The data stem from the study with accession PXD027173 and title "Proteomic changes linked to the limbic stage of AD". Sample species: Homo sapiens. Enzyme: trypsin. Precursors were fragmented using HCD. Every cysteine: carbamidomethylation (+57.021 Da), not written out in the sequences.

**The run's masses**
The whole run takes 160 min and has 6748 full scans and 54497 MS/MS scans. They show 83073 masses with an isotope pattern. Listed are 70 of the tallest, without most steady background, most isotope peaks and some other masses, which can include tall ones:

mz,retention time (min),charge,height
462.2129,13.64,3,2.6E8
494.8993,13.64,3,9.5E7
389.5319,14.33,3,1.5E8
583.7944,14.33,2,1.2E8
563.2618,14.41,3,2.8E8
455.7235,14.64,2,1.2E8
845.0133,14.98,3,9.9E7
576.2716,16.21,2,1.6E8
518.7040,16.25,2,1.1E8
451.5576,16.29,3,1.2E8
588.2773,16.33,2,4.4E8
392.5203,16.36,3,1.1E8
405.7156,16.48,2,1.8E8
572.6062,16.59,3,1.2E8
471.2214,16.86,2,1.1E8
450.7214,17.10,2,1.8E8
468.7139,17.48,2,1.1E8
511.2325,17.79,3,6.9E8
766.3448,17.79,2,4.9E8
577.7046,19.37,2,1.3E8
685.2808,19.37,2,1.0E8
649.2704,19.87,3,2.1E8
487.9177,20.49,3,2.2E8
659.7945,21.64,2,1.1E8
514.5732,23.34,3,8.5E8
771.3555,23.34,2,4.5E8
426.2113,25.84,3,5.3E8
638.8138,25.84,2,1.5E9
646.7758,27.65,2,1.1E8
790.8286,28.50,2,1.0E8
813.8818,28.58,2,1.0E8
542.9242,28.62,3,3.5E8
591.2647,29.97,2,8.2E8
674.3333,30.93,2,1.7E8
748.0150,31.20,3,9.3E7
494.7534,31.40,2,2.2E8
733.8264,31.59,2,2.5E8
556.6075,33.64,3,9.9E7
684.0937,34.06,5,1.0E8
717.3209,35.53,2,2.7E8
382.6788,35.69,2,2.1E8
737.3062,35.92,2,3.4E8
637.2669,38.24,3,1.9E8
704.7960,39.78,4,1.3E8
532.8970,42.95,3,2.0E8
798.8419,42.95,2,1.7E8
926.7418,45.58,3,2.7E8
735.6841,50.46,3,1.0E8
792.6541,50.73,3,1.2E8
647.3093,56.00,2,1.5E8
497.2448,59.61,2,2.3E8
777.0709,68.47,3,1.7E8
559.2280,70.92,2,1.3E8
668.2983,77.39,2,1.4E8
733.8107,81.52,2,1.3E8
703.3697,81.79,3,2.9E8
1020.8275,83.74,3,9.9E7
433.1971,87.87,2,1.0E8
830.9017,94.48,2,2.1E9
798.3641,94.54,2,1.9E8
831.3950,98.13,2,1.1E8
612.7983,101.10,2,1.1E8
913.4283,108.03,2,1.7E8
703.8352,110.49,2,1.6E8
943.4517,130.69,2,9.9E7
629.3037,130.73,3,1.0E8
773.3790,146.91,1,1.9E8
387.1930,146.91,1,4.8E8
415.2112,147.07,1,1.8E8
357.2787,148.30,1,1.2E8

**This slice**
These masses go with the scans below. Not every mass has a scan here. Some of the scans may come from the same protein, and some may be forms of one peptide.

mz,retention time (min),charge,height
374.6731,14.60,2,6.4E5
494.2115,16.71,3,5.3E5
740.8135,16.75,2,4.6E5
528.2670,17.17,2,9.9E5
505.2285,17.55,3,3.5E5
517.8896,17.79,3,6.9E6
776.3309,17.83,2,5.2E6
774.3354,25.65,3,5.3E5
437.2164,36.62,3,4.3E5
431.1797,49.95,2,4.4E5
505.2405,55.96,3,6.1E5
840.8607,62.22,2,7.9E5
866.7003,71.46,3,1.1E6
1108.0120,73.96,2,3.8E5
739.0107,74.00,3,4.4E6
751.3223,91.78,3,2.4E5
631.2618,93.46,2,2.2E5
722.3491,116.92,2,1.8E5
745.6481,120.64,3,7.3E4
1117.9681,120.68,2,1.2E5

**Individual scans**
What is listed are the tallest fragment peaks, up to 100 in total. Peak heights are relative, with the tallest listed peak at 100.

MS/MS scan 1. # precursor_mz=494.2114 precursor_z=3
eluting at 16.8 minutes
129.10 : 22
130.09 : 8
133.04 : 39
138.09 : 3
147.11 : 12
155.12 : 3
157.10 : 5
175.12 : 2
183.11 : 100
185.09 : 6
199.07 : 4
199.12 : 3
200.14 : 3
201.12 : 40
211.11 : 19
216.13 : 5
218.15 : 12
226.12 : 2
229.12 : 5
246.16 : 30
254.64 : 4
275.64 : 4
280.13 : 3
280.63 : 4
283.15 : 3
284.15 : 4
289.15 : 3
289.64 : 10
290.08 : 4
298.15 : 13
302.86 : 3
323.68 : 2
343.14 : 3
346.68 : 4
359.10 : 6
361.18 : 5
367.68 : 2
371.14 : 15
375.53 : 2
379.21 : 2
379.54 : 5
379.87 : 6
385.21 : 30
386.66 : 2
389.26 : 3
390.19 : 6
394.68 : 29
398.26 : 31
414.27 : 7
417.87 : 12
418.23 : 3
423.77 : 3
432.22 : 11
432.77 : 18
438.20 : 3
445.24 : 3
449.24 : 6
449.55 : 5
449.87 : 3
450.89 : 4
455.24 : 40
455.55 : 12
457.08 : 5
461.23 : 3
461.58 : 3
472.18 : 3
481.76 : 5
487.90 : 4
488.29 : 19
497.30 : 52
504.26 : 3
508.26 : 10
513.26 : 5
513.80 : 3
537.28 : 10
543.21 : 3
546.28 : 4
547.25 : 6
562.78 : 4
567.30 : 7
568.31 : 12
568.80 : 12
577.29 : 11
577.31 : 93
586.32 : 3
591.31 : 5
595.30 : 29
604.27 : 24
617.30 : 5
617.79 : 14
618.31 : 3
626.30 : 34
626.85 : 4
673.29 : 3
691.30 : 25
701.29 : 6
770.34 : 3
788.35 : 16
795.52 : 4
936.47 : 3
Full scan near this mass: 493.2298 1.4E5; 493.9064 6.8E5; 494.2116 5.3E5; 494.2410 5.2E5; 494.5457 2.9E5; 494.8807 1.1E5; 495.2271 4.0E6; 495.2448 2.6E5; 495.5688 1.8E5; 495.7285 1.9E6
Plausible peptides:
  GS(+79.97)RPQSPSGDADAR | 0.90
  GSRPQS(+79.97)PSGDADAR | 0.10
Protein: Kelch repeat and BTB domain-containing protein 11 (KBTBD11, O94819)
Identified fragments (top candidate):
175.12: y1
246.16: y2
254.64: b5-H3PO4++
283.15: b3-H3PO4
298.15: b6-H3PO4++
346.68: b7-H3PO4++
361.18: y3
386.66: b7-H2O++
390.19: b8-H3PO4++
394.68: y8++
432.22: y4
438.20: y9++
508.26: b5-H3PO4
543.21: int PSGDAD
547.25: y5
595.30: b6-H3PO4
604.27: y6
673.29: y7-H2O
691.30: y7
770.34: y8-H2O
788.35: y8

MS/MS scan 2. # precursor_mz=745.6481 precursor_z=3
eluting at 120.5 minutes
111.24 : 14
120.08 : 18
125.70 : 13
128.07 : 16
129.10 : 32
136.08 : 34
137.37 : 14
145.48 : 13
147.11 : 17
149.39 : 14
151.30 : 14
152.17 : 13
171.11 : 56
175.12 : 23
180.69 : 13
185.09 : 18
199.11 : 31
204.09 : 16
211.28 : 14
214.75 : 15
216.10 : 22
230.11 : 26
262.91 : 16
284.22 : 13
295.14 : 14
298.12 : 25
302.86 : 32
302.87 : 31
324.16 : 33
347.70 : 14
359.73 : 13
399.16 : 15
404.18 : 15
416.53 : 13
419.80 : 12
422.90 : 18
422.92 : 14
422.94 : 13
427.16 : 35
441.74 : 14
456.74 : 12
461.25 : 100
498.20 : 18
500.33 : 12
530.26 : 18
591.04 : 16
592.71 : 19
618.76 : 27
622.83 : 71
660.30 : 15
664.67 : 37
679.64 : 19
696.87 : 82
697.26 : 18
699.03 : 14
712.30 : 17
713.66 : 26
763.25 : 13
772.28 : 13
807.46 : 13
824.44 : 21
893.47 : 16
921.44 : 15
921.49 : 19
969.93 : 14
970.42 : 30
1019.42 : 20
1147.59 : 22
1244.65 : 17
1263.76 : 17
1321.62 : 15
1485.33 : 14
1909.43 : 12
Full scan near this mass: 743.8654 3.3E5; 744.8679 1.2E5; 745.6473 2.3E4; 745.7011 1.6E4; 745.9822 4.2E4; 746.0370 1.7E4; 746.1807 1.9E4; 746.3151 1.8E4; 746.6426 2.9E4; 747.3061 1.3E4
Plausible peptides:
  (-17.03)-QWEAGSAGAASPEELAS(+79.97)PEER | 0.90
Protein: Kelch repeat and BTB domain-containing protein 11 (KBTBD11, O94819)
Identified fragments:
175.12: y1
298.12: b2
399.16: a3
427.16: b3
498.20: b4
530.26: y4
618.76: y10++
697.26: y5

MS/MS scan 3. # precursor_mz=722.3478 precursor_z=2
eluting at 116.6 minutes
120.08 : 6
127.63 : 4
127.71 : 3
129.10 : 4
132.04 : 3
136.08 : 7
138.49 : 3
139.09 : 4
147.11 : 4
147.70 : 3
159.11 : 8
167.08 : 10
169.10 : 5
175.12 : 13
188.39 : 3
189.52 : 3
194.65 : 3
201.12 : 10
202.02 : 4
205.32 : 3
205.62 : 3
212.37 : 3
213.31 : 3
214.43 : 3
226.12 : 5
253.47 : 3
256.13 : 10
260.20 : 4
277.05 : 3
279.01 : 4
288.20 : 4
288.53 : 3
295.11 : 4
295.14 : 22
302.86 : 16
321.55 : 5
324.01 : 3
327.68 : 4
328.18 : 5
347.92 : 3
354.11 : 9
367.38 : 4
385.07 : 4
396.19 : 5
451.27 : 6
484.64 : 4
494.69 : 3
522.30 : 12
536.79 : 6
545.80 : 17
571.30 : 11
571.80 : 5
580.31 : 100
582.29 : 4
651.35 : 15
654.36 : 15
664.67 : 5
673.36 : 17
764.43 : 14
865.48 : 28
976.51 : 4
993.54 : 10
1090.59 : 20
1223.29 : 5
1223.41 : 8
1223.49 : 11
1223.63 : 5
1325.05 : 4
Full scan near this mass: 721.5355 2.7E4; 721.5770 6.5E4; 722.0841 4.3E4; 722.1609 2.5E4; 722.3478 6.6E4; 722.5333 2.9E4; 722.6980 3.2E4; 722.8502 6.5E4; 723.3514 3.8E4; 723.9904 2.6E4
Plausible peptides:
  SVS(+79.97)PQTLEAYIR | 0.95
Protein: Spastin (SPAST, Q9UBP0)
Identified fragments:
136.08: Y immonium
159.11: a2
169.10: b2-H2O
175.12: y1
226.12: int PQ
256.13: b3-H3PO4
288.20: y2
354.11: b3
451.27: y3
522.30: y4
536.79: y9-H2O++
545.80: y9++
580.31: y10-H3PO4++
582.29: b6-H3PO4
651.35: y5
673.36: precursor-H3PO4++
764.43: y6
865.48: y7
976.51: y8-NH3
993.54: y8
1090.59: y9

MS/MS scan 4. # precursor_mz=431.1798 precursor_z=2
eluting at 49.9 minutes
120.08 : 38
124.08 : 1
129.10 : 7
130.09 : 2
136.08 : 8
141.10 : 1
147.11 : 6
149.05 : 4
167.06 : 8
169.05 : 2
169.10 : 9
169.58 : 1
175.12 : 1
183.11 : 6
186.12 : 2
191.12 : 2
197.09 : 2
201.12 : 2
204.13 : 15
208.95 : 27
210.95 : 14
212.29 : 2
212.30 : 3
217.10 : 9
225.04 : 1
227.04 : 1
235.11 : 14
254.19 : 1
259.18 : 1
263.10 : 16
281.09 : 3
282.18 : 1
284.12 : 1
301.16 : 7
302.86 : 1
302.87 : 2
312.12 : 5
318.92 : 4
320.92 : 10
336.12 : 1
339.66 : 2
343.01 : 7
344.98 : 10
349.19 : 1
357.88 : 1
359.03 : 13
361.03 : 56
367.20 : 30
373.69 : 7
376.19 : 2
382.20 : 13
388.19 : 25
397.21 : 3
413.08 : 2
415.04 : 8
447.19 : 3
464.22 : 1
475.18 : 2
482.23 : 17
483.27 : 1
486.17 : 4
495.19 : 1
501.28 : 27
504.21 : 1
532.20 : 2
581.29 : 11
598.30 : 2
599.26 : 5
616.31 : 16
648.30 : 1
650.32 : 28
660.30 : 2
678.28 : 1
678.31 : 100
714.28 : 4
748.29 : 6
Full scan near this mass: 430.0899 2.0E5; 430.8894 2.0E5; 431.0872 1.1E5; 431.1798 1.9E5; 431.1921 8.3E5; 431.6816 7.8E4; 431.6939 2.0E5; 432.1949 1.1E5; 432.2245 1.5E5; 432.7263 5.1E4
Plausible peptides:
  FDLSGS(+79.97)R | 0.75
  FDLS(+79.97)GSR | 0.20
Protein: Kelch repeat and BTB domain-containing protein 11 (KBTBD11, O94819)
Identified fragments (top candidate):
120.08: F immonium
175.12: y1
235.11: a2
263.10: b2
301.16: y3-H3PO4
376.19: b3
388.19: y4-H3PO4
486.17: y4
501.28: y5-H3PO4
599.26: y5
616.31: y6-H3PO4
714.28: y6

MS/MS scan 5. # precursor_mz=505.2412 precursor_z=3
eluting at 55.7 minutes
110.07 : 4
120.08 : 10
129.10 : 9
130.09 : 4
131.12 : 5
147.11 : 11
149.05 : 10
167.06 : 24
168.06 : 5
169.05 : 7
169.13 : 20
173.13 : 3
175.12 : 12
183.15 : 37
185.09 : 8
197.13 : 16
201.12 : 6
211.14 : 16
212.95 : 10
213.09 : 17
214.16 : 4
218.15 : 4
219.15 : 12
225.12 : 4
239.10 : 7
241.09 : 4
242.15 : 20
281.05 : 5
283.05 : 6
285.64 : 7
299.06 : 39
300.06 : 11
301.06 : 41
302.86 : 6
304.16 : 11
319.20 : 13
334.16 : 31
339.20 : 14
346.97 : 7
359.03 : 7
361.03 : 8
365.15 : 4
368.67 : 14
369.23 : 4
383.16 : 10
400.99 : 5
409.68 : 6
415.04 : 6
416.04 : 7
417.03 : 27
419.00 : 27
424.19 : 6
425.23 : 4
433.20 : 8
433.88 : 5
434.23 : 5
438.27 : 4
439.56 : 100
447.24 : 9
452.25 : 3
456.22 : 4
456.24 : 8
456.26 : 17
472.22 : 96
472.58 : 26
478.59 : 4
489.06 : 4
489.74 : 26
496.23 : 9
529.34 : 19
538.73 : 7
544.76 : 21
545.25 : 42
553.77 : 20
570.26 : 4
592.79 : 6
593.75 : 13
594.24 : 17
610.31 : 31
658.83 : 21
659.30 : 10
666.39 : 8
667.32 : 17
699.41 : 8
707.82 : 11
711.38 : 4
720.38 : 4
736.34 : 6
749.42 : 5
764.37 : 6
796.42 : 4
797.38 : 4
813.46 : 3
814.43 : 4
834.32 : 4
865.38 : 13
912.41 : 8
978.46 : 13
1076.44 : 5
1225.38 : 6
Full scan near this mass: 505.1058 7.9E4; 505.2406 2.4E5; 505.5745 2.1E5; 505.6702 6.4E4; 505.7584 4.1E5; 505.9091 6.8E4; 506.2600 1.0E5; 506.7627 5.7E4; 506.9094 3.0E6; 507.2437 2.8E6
Plausible peptides:
  VPLQLES(+79.97)PHEER | 0.99
Protein: Diacylglycerol kinase eta (DGKH, Q86XP1)
Identified fragments:
110.07: H immonium
169.13: a2
175.12: y1
197.13: b2
285.64: y4++
304.16: y2
334.16: y5++
339.20: int PLQ
368.67: y6-H3PO4++
433.20: y3
438.27: b4
472.22: y11+++
472.58: precursor-H3PO4+++
489.74: y8-H3PO4++
538.73: y8++
553.77: y9-H3PO4++
570.26: y4
593.75: y9-H2O++
594.24: y9-NH3++
610.31: y10-H3PO4++
658.83: y11-H3PO4++
659.30: y10++
667.32: y5
707.82: y11++
736.34: y6-H3PO4
749.42: b7-H3PO4
834.32: y6
865.38: y7-H3PO4
978.46: y8-H3PO4
1076.44: y8

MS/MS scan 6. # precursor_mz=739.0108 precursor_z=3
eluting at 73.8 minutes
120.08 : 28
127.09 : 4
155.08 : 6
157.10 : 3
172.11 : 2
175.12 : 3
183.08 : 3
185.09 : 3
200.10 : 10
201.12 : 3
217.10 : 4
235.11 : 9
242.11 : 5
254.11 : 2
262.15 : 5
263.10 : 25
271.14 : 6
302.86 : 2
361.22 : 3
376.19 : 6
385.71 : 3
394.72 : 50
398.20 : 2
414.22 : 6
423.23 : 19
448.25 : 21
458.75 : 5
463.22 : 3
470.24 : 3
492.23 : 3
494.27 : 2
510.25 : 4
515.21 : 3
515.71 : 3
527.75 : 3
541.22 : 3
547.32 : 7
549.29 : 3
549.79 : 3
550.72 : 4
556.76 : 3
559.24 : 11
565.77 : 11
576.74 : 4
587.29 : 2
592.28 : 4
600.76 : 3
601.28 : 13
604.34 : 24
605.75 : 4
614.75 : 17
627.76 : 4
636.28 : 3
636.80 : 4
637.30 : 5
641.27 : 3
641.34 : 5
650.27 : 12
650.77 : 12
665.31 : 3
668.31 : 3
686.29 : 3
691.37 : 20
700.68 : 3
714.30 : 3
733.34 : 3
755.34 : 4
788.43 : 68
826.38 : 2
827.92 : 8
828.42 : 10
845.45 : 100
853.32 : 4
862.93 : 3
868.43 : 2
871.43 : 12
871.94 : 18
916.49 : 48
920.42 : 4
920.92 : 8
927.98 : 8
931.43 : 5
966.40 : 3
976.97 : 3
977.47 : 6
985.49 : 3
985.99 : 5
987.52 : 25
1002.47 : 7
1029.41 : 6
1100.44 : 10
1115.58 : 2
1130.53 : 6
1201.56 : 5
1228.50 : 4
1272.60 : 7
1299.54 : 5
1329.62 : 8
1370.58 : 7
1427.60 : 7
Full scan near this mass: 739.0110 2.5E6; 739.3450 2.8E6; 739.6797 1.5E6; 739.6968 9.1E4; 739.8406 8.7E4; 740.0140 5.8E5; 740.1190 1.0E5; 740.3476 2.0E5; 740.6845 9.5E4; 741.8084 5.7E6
Plausible peptides:
  FDLSGS(+79.97)RGEAQAAGPSGVSVSR | 0.98
Protein: Kelch repeat and BTB domain-containing protein 11 (KBTBD11, O94819)
Identified fragments:
120.08: F immonium
127.09: int GP-CO
155.08: int GP
157.10: int GV
172.11: y3-H2O++
175.12: y1
185.09: int PS
200.10: int AQ
201.12: int LS
235.11: a2
242.11: int GPS
262.15: y2
263.10: b2
271.14: int AQA
361.22: y3
376.19: b3
385.71: y8-H2O++
394.72: y8++
414.22: y9-H2O++
423.23: y9++
448.25: y4
458.75: y10++
463.22: b4
494.27: y11++
515.21: b9++
515.71: b9++ isotope
547.32: y5
549.29: y12-H2O++
549.79: y12-H2O++ isotope
550.72: b10++
565.77: b11-H3PO4++
601.28: b12-H3PO4++
604.34: y6
605.75: b11-H2O++
614.75: b11++
636.80: b13-H3PO4++
637.30: b13-H3PO4++ isotope
641.27: b12-H2O++
650.27: b12++
650.77: b12++ isotope
665.31: b14-H3PO4++
691.37: y7
714.30: b14++
733.34: precursor-NH3+++
788.43: y8
827.92: y18-H3PO4++
828.42: y9-NH3
845.45: y9
871.43: y19-H3PO4++
871.94: y19-H3PO4++ isotope
916.49: y10
920.42: y19++
927.98: y20-H3PO4++
931.43: b9-H3PO4
976.97: y20++
977.47: y20++ isotope
985.49: y21-H3PO4++
985.99: y21-H3PO4++ isotope
987.52: y11
1002.47: b10-H3PO4
1029.41: b9
1100.44: b10
1115.58: y12
1130.53: b11-H3PO4
1201.56: b12-H3PO4
1228.50: b11
1272.60: b13-H3PO4
1299.54: b12
1329.62: b14-H3PO4
1370.58: b13
1427.60: b14

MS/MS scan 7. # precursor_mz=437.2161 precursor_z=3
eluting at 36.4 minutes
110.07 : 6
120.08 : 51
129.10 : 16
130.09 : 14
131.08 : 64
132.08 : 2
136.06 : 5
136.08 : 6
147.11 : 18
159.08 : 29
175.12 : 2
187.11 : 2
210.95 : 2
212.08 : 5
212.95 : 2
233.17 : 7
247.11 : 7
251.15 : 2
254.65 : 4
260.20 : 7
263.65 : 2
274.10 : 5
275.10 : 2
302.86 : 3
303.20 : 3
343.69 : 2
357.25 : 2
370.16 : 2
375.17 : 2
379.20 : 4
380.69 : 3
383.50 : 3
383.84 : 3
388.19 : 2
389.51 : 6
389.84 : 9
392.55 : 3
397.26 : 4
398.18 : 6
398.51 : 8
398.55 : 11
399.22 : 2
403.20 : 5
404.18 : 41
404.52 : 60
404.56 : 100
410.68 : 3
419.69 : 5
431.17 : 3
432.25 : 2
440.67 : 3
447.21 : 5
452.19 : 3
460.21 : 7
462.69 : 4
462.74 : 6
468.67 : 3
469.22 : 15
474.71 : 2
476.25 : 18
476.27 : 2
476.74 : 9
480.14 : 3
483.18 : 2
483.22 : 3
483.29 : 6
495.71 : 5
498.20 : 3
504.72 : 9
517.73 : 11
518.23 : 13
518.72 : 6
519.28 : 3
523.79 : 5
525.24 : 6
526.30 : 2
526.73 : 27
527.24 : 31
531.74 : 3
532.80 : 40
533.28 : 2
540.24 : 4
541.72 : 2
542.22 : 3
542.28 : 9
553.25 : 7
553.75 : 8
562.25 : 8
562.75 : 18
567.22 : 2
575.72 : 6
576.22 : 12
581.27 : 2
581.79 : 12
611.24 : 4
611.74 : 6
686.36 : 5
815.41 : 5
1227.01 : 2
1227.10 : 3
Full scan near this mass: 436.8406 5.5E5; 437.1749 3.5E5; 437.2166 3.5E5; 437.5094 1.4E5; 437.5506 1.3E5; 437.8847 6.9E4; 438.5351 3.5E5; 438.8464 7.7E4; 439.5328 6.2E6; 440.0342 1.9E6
Plausible peptides:
  FLRAS(+79.97)EEHLK | 0.99
Protein: Nucleoside diphosphate kinase B (NME2, P22392)
Identified fragments:
110.07: H immonium
120.08: F immonium
129.10: y1-H2O
130.09: y1-NH3
147.11: y1
233.17: a2
254.65: y4-H2O++
260.20: y2
263.65: y4++
343.69: b6-H3PO4++
388.19: y9+++
397.26: y3
404.56: precursor-H3PO4+++
476.25: y8-H3PO4++
476.74: b8-H3PO4++
525.24: y8++
526.30: y4
532.80: y9-H3PO4++
533.28: b9-H3PO4++
581.79: y9++
686.36: b6-H3PO4
815.41: b7-H3PO4

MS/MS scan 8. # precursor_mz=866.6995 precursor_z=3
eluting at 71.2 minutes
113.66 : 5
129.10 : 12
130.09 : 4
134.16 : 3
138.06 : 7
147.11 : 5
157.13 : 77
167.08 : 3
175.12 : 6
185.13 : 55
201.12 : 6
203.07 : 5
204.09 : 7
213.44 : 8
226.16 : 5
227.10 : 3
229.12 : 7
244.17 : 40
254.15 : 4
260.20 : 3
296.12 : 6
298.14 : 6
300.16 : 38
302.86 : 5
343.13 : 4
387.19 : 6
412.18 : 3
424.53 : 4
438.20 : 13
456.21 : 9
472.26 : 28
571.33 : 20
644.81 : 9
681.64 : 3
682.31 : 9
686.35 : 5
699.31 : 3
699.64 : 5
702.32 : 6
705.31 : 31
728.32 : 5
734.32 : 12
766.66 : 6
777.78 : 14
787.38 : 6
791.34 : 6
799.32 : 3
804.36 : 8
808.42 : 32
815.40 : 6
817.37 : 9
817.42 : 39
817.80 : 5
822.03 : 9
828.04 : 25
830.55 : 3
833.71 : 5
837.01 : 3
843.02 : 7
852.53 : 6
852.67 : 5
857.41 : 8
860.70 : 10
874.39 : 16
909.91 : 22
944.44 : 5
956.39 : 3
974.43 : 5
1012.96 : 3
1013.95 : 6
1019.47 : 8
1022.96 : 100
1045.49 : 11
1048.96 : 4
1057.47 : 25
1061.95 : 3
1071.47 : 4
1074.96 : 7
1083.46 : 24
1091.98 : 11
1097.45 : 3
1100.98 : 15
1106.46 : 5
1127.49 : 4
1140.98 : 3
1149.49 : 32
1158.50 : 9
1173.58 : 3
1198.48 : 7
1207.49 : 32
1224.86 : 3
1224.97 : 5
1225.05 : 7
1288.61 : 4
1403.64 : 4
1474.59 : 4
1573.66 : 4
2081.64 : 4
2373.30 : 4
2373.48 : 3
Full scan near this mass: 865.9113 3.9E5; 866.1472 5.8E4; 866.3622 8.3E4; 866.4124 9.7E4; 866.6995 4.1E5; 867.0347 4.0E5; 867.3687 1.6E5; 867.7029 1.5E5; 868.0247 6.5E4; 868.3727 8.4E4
Plausible peptides:
  ALDSS(+79.97)PEANTEDDKTEEDVPMPK | 0.99
Protein: Transmembrane protein 233 (TMEM233, B4DJY2)
Identified fragments:
129.10: y1-H2O
130.09: y1-NH3
147.11: y1
157.13: a2
185.13: b2
201.12: int LD-CO
203.07: int DS
226.16: y2-H2O
227.10: int PE
229.12: int LD
244.17: y2
298.14: int PEA
300.16: b3
387.19: b4
412.18: int PEAN
456.21: b5-H3PO4
472.26: y4
571.33: y5
644.81: y11++
682.31: b7-H3PO4
686.35: y6
702.32: y12++
728.32: b14-H3PO4++
815.40: y7
817.37: y14++
843.02: y22+++
860.70: precursor-H2O+++
874.39: y15++
909.91: y16++
944.44: y8
974.43: y17++
1013.95: y18-H2O++
1022.96: y18++
1045.49: y9
1057.47: y19-H3PO4++
1100.98: y20-H3PO4++
1106.46: y19++
1158.50: y21-H3PO4++
1173.58: y10
1198.48: y21-H2O++
1207.49: y21++
1288.61: y11
1403.64: y12

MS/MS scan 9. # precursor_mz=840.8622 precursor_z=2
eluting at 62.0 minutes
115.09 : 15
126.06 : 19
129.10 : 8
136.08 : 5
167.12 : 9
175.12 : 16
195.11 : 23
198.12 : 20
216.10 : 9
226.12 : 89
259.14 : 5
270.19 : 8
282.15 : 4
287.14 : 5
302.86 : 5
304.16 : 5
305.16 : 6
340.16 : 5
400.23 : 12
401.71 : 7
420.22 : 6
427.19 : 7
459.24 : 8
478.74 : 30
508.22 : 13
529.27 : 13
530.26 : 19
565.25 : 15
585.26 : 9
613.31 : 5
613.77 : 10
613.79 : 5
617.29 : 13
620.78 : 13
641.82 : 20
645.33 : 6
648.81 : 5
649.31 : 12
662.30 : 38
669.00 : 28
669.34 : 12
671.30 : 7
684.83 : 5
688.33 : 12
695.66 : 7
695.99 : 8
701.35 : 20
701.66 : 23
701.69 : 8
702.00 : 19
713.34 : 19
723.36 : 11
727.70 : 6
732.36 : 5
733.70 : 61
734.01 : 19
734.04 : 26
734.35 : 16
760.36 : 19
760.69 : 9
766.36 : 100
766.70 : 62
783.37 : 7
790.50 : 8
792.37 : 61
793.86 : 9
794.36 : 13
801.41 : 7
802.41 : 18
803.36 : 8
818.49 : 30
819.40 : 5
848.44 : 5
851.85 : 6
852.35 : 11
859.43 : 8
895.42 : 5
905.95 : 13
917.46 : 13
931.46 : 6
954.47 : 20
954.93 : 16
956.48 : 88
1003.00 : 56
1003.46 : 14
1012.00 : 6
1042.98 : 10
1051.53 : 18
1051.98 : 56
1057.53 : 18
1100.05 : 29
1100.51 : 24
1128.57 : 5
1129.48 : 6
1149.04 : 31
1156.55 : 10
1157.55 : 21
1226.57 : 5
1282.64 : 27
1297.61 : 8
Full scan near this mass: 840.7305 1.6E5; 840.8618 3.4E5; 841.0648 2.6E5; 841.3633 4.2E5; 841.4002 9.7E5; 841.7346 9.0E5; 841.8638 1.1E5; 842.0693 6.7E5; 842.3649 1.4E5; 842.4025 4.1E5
Plausible peptides:
  SAGAAS(+79.97)PEELASPEER | 0.90
Protein: Kelch repeat and BTB domain-containing protein 11 (KBTBD11, O94819)
Identified fragments:
175.12: y1
216.10: b3
259.14: a4
287.14: b4
304.16: y2
340.16: b5-H2O
427.19: b6-H3PO4
530.26: y4
617.29: y5
648.81: y12-H3PO4++
671.30: y6-NH3
688.33: y6
801.41: y7
895.42: b10-H3PO4
1156.55: y10

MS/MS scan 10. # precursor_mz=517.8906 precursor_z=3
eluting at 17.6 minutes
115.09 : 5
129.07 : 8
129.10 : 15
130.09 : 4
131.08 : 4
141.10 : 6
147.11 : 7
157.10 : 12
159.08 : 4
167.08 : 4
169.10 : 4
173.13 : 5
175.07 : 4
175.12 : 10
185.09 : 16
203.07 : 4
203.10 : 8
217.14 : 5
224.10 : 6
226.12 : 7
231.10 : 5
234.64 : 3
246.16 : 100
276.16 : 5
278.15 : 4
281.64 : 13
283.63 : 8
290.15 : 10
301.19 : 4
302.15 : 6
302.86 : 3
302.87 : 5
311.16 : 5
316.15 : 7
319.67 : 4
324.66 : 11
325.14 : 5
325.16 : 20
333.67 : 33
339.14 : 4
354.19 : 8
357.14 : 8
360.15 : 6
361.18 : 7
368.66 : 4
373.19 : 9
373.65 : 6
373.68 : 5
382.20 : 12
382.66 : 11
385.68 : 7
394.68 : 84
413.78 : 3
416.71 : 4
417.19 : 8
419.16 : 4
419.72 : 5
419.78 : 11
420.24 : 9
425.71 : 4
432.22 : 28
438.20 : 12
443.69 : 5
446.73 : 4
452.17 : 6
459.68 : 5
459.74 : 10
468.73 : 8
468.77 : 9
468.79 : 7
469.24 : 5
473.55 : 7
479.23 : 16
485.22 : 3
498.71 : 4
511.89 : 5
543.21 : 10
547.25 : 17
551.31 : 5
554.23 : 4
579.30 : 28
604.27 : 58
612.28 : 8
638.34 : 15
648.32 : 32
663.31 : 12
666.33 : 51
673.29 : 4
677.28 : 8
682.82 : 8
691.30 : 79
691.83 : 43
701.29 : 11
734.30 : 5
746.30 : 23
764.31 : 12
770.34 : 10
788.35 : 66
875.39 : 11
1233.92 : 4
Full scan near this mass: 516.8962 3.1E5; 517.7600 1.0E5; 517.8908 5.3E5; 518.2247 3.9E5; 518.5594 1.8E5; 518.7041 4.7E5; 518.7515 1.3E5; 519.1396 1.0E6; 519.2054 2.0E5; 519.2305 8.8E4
Compared with scan 1, this peptide measures about 71.04 Da heavier. The peaks in common include scan 1's y3, y4, y5, y6, y7, y8, y8++ and y9++.
Plausible peptides:
  AGS(+79.97)RPQSPSGDADAR | 0.99
Protein: Kelch repeat and BTB domain-containing protein 11 (KBTBD11, O94819)
Identified fragments:
129.07: b2
157.10: int SP-CO
167.08: int SP-H2O
175.12: y1
185.09: int SP
226.12: int PQ
246.16: y2
290.15: b6-H3PO4++
333.67: b7-H3PO4++
339.14: b6++
354.19: b4-H3PO4
357.14: int PSGD
361.18: y3
373.65: b7-H2O++
382.20: b8-H3PO4++
382.66: b7++
385.68: y8-H2O++
394.68: y8++
425.71: b9-H3PO4++
432.22: y4
438.20: y9++
452.17: b4
511.89: precursor-H2O+++
543.21: int PSGDAD
547.25: y5
579.30: b6-H3PO4
604.27: y6
663.31: y13-H3PO4++
666.33: b7-H3PO4
673.29: y7-H2O
677.28: b6
691.30: y7
691.83: y14-H3PO4++
746.30: b7-H2O
764.31: b7
770.34: y8-H2O
788.35: y8
875.39: y9

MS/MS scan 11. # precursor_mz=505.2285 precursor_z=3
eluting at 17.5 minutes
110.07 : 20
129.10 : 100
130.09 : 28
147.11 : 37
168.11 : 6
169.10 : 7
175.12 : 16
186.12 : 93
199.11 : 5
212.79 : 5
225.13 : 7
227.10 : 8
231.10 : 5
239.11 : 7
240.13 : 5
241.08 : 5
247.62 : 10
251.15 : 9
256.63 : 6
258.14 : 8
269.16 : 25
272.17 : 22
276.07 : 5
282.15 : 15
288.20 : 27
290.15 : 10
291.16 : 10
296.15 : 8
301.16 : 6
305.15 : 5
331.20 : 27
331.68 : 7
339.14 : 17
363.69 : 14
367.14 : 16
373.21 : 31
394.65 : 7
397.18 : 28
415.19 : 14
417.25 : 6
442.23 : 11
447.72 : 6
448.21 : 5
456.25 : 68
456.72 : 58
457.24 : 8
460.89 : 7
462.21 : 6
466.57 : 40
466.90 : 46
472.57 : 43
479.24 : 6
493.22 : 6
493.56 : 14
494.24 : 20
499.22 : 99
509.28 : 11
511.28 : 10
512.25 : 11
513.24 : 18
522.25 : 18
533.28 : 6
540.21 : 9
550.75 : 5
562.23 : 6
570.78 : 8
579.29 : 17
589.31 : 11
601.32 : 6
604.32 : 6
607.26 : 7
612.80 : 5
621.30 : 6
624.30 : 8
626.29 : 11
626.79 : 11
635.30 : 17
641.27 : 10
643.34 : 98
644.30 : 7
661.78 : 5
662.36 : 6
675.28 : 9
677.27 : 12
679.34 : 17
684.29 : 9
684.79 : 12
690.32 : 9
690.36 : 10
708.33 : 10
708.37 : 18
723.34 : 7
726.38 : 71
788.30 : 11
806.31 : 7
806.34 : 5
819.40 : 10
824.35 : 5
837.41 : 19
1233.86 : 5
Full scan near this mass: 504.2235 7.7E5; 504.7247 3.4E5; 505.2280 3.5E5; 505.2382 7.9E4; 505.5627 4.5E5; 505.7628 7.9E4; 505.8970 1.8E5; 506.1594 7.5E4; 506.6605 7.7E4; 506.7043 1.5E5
Plausible peptides:
  EERPPVEHS(+79.97)PEK | 0.99
Protein: Transcription elongation factor A protein-like 1 (TCEAL1, Q15170)
Identified fragments:
110.07: H immonium
129.10: y1-H2O
130.09: y1-NH3
147.11: y1
231.10: a2
241.08: b2-H2O
247.62: b4-H2O++
256.63: b4++
258.14: y2-H2O
290.15: y5-H3PO4++
296.15: b5-H2O++
305.15: b5++
339.14: y5++
373.21: y3
394.65: y6-H2O++
397.18: b3-H2O
415.19: b3
442.23: y4-H3PO4
462.21: y11+++
472.57: precursor-H3PO4+++
494.24: b4-H2O
499.22: precursor-H2O+++
512.25: b4
522.25: b9-H3PO4++
540.21: y4
562.23: b9-H2O++
570.78: b10-H3PO4++
579.29: y5-H3PO4
635.30: b11-H3PO4++
675.28: b11-H2O++
677.27: y5
684.29: b11++
684.79: b11++ isotope
690.36: b6-H2O
708.33: y6-H3PO4
708.37: b6
788.30: y6-H2O
806.31: y6
819.40: b7-H2O
837.41: b7

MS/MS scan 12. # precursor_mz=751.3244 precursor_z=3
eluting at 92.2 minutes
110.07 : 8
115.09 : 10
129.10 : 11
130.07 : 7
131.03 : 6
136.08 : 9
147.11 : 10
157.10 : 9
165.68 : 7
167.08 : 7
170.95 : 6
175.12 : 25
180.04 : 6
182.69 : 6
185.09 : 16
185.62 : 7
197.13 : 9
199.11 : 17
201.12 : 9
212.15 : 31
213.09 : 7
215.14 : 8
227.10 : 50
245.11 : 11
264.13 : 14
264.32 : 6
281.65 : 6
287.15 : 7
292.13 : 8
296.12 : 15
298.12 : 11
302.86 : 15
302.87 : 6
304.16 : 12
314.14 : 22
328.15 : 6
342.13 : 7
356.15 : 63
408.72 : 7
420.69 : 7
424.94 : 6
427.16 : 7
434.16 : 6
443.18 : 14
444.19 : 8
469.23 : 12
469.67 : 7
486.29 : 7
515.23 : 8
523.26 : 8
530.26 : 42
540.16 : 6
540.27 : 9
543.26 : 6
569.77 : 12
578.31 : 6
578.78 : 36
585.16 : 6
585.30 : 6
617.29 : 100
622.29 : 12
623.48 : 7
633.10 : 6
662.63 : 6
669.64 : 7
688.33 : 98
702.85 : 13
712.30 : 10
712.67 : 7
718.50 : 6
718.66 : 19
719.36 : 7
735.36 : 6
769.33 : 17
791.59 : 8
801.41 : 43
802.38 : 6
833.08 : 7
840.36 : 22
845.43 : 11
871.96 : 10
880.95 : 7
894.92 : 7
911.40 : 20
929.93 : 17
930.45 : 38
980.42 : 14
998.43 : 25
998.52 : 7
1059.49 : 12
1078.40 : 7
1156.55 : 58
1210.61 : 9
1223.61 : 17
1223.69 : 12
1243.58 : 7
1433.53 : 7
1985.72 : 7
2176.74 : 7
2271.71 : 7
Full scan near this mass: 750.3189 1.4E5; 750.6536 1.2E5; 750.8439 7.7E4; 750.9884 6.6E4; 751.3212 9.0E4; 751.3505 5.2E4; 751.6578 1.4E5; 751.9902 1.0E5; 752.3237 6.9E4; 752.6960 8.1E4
Compared with scan 2, the neutral mass is about 17.03 Da heavier. Recurring here: that scan's y1 and y4. Moved by the same mass: scan 2's b3 to 444.19, b4 to 515.23.
Plausible peptides:
  QWEAGS(+79.97)AGAASPEELASPEER | 0.99
Protein: Kelch repeat and BTB domain-containing protein 11 (KBTBD11, O94819)
Identified fragments:
157.10: int SP-CO
167.08: int SP-H2O
175.12: y1
185.09: int SP
199.11: int PE-CO
227.10: int PE
287.15: a2
296.12: int SPE-H2O
298.12: b2-NH3
304.16: y2
314.14: int SPE
356.15: int PEE
427.16: b3-NH3
443.18: int SPEE
444.19: b3
469.23: int PEEL
515.23: b4
530.26: y4
540.27: int PEELA
569.77: y10-H2O++
578.78: y10++
617.29: y5
622.29: y11++
688.33: y6
712.30: b7-H3PO4
718.66: precursor-H3PO4+++
769.33: b8-H3PO4
801.41: y7
840.36: b9-H3PO4
911.40: b10-H3PO4
930.45: y8
998.43: b11-H3PO4
1059.49: y9
1078.40: b11-H2O
1156.55: y10
1243.58: y11
1433.53: b14-H2O

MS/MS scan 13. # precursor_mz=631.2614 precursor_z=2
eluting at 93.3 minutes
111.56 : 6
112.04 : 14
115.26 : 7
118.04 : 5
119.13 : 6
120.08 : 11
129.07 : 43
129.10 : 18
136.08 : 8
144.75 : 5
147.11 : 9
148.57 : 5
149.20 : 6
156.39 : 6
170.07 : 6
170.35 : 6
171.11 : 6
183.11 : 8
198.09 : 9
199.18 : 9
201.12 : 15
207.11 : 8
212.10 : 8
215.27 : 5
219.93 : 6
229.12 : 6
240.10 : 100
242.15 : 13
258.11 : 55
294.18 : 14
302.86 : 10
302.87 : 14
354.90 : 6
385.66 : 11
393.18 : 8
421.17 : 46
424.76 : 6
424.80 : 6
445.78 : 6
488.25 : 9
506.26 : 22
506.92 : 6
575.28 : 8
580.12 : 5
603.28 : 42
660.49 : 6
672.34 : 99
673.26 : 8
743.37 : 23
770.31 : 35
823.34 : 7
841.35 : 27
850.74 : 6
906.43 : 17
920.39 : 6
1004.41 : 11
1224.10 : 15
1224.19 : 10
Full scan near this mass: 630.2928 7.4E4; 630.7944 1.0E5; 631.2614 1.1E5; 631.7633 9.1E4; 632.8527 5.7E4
Plausible peptides:
  (+42.01)-SQYAPS(+79.97)PDFK | 0.99
Protein: Transmembrane protein 233 (TMEM233, B4DJY2)
Identified fragments:
120.08: F immonium
129.10: y1-H2O
136.08: Y immonium
147.11: y1
240.10: b2-H2O
258.11: b2
294.18: y2
385.66: y6++
393.18: a3
421.17: b3
488.25: y4-H2O
506.26: y4
575.28: y5-H3PO4
672.34: y6-H3PO4
673.26: y5
743.37: y7-H3PO4
770.31: y6
823.34: y7-H2O
841.35: y7
906.43: y8-H3PO4
1004.41: y8

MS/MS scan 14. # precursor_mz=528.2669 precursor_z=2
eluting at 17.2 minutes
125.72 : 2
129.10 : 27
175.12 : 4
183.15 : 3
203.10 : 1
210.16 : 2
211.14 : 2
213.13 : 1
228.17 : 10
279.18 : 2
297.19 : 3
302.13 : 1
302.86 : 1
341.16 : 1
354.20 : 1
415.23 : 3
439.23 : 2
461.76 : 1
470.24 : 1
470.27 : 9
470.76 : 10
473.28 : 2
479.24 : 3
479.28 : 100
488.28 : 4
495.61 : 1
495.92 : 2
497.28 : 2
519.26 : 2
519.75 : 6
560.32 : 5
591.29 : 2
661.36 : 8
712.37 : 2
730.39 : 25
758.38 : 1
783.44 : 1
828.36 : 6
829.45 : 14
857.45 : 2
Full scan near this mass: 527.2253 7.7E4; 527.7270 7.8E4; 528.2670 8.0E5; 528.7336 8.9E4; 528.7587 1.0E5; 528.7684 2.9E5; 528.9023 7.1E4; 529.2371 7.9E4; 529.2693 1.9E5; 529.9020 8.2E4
Plausible peptides:
  KVS(+79.97)TSGQIR | 0.99
Protein: Diacylglycerol kinase eta (DGKH, Q86XP1) (or a close relative)
Identified fragments:
175.12: y1
210.16: b2-H2O
211.14: b2-NH3
228.17: b2
297.19: b3-H3PO4
415.23: y8-H3PO4++
473.28: y4
479.28: precursor-H3PO4++
519.26: precursor-H2O++
519.75: precursor-NH3++
560.32: y5
661.36: y6
730.39: y7-H3PO4
783.44: b8-H3PO4
828.36: y7
829.45: y8-H3PO4

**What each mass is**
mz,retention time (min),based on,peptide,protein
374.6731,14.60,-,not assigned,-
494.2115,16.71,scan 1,GS(+79.97)RPQSPSGDADAR (site uncertain),KBTBD11
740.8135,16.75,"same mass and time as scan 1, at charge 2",GS(+79.97)RPQSPSGDADAR (site uncertain),KBTBD11
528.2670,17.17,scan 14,KVS(+79.97)TSGQIR,DGKH (or a close relative)
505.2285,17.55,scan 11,EERPPVEHS(+79.97)PEK,TCEAL1
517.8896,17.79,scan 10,AGS(+79.97)RPQSPSGDADAR,KBTBD11
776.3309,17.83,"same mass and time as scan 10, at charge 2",AGS(+79.97)RPQSPSGDADAR,KBTBD11
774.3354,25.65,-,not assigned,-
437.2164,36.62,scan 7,FLRAS(+79.97)EEHLK,NME2
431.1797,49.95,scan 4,FDLSGS(+79.97)R (site uncertain),KBTBD11
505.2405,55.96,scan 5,VPLQLES(+79.97)PHEER,DGKH
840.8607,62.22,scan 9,SAGAAS(+79.97)PEELASPEER,KBTBD11
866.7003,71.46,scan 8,ALDSS(+79.97)PEANTEDDKTEEDVPMPK,TMEM233
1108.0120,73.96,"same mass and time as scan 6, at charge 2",FDLSGS(+79.97)RGEAQAAGPSGVSVSR,KBTBD11
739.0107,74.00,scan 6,FDLSGS(+79.97)RGEAQAAGPSGVSVSR,KBTBD11
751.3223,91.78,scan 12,QWEAGS(+79.97)AGAASPEELASPEER,KBTBD11
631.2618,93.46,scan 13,(+42.01)-SQYAPS(+79.97)PDFK,TMEM233
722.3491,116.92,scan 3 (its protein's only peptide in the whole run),SVS(+79.97)PQTLEAYIR,SPAST (rests on one peptide)
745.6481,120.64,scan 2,(-17.03)-QWEAGSAGAASPEELAS(+79.97)PEER,KBTBD11
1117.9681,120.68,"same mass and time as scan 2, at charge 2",(-17.03)-QWEAGSAGAASPEELAS(+79.97)PEER,KBTBD11

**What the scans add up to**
- Scans 1, 2, 4, 6, 9, 10 and 12: 6 peptides of Kelch repeat and BTB domain-containing protein 11 (KBTBD11, O94819). These scans cover residues 77-97, 308-322 and 505-526 of its 623 residues.
- Scans 5 and 14: 2 peptides of Diacylglycerol kinase eta (DGKH, Q86XP1). These scans cover residues 54-62 and 1069-1080 of its 1220 residues. 1 of the peptides could also come from a close relative.
- Scans 8 and 13: 2 peptides of Transmembrane protein 233 (TMEM233, B4DJY2). These scans cover residues 2-11 and 13-35 of its 109 residues.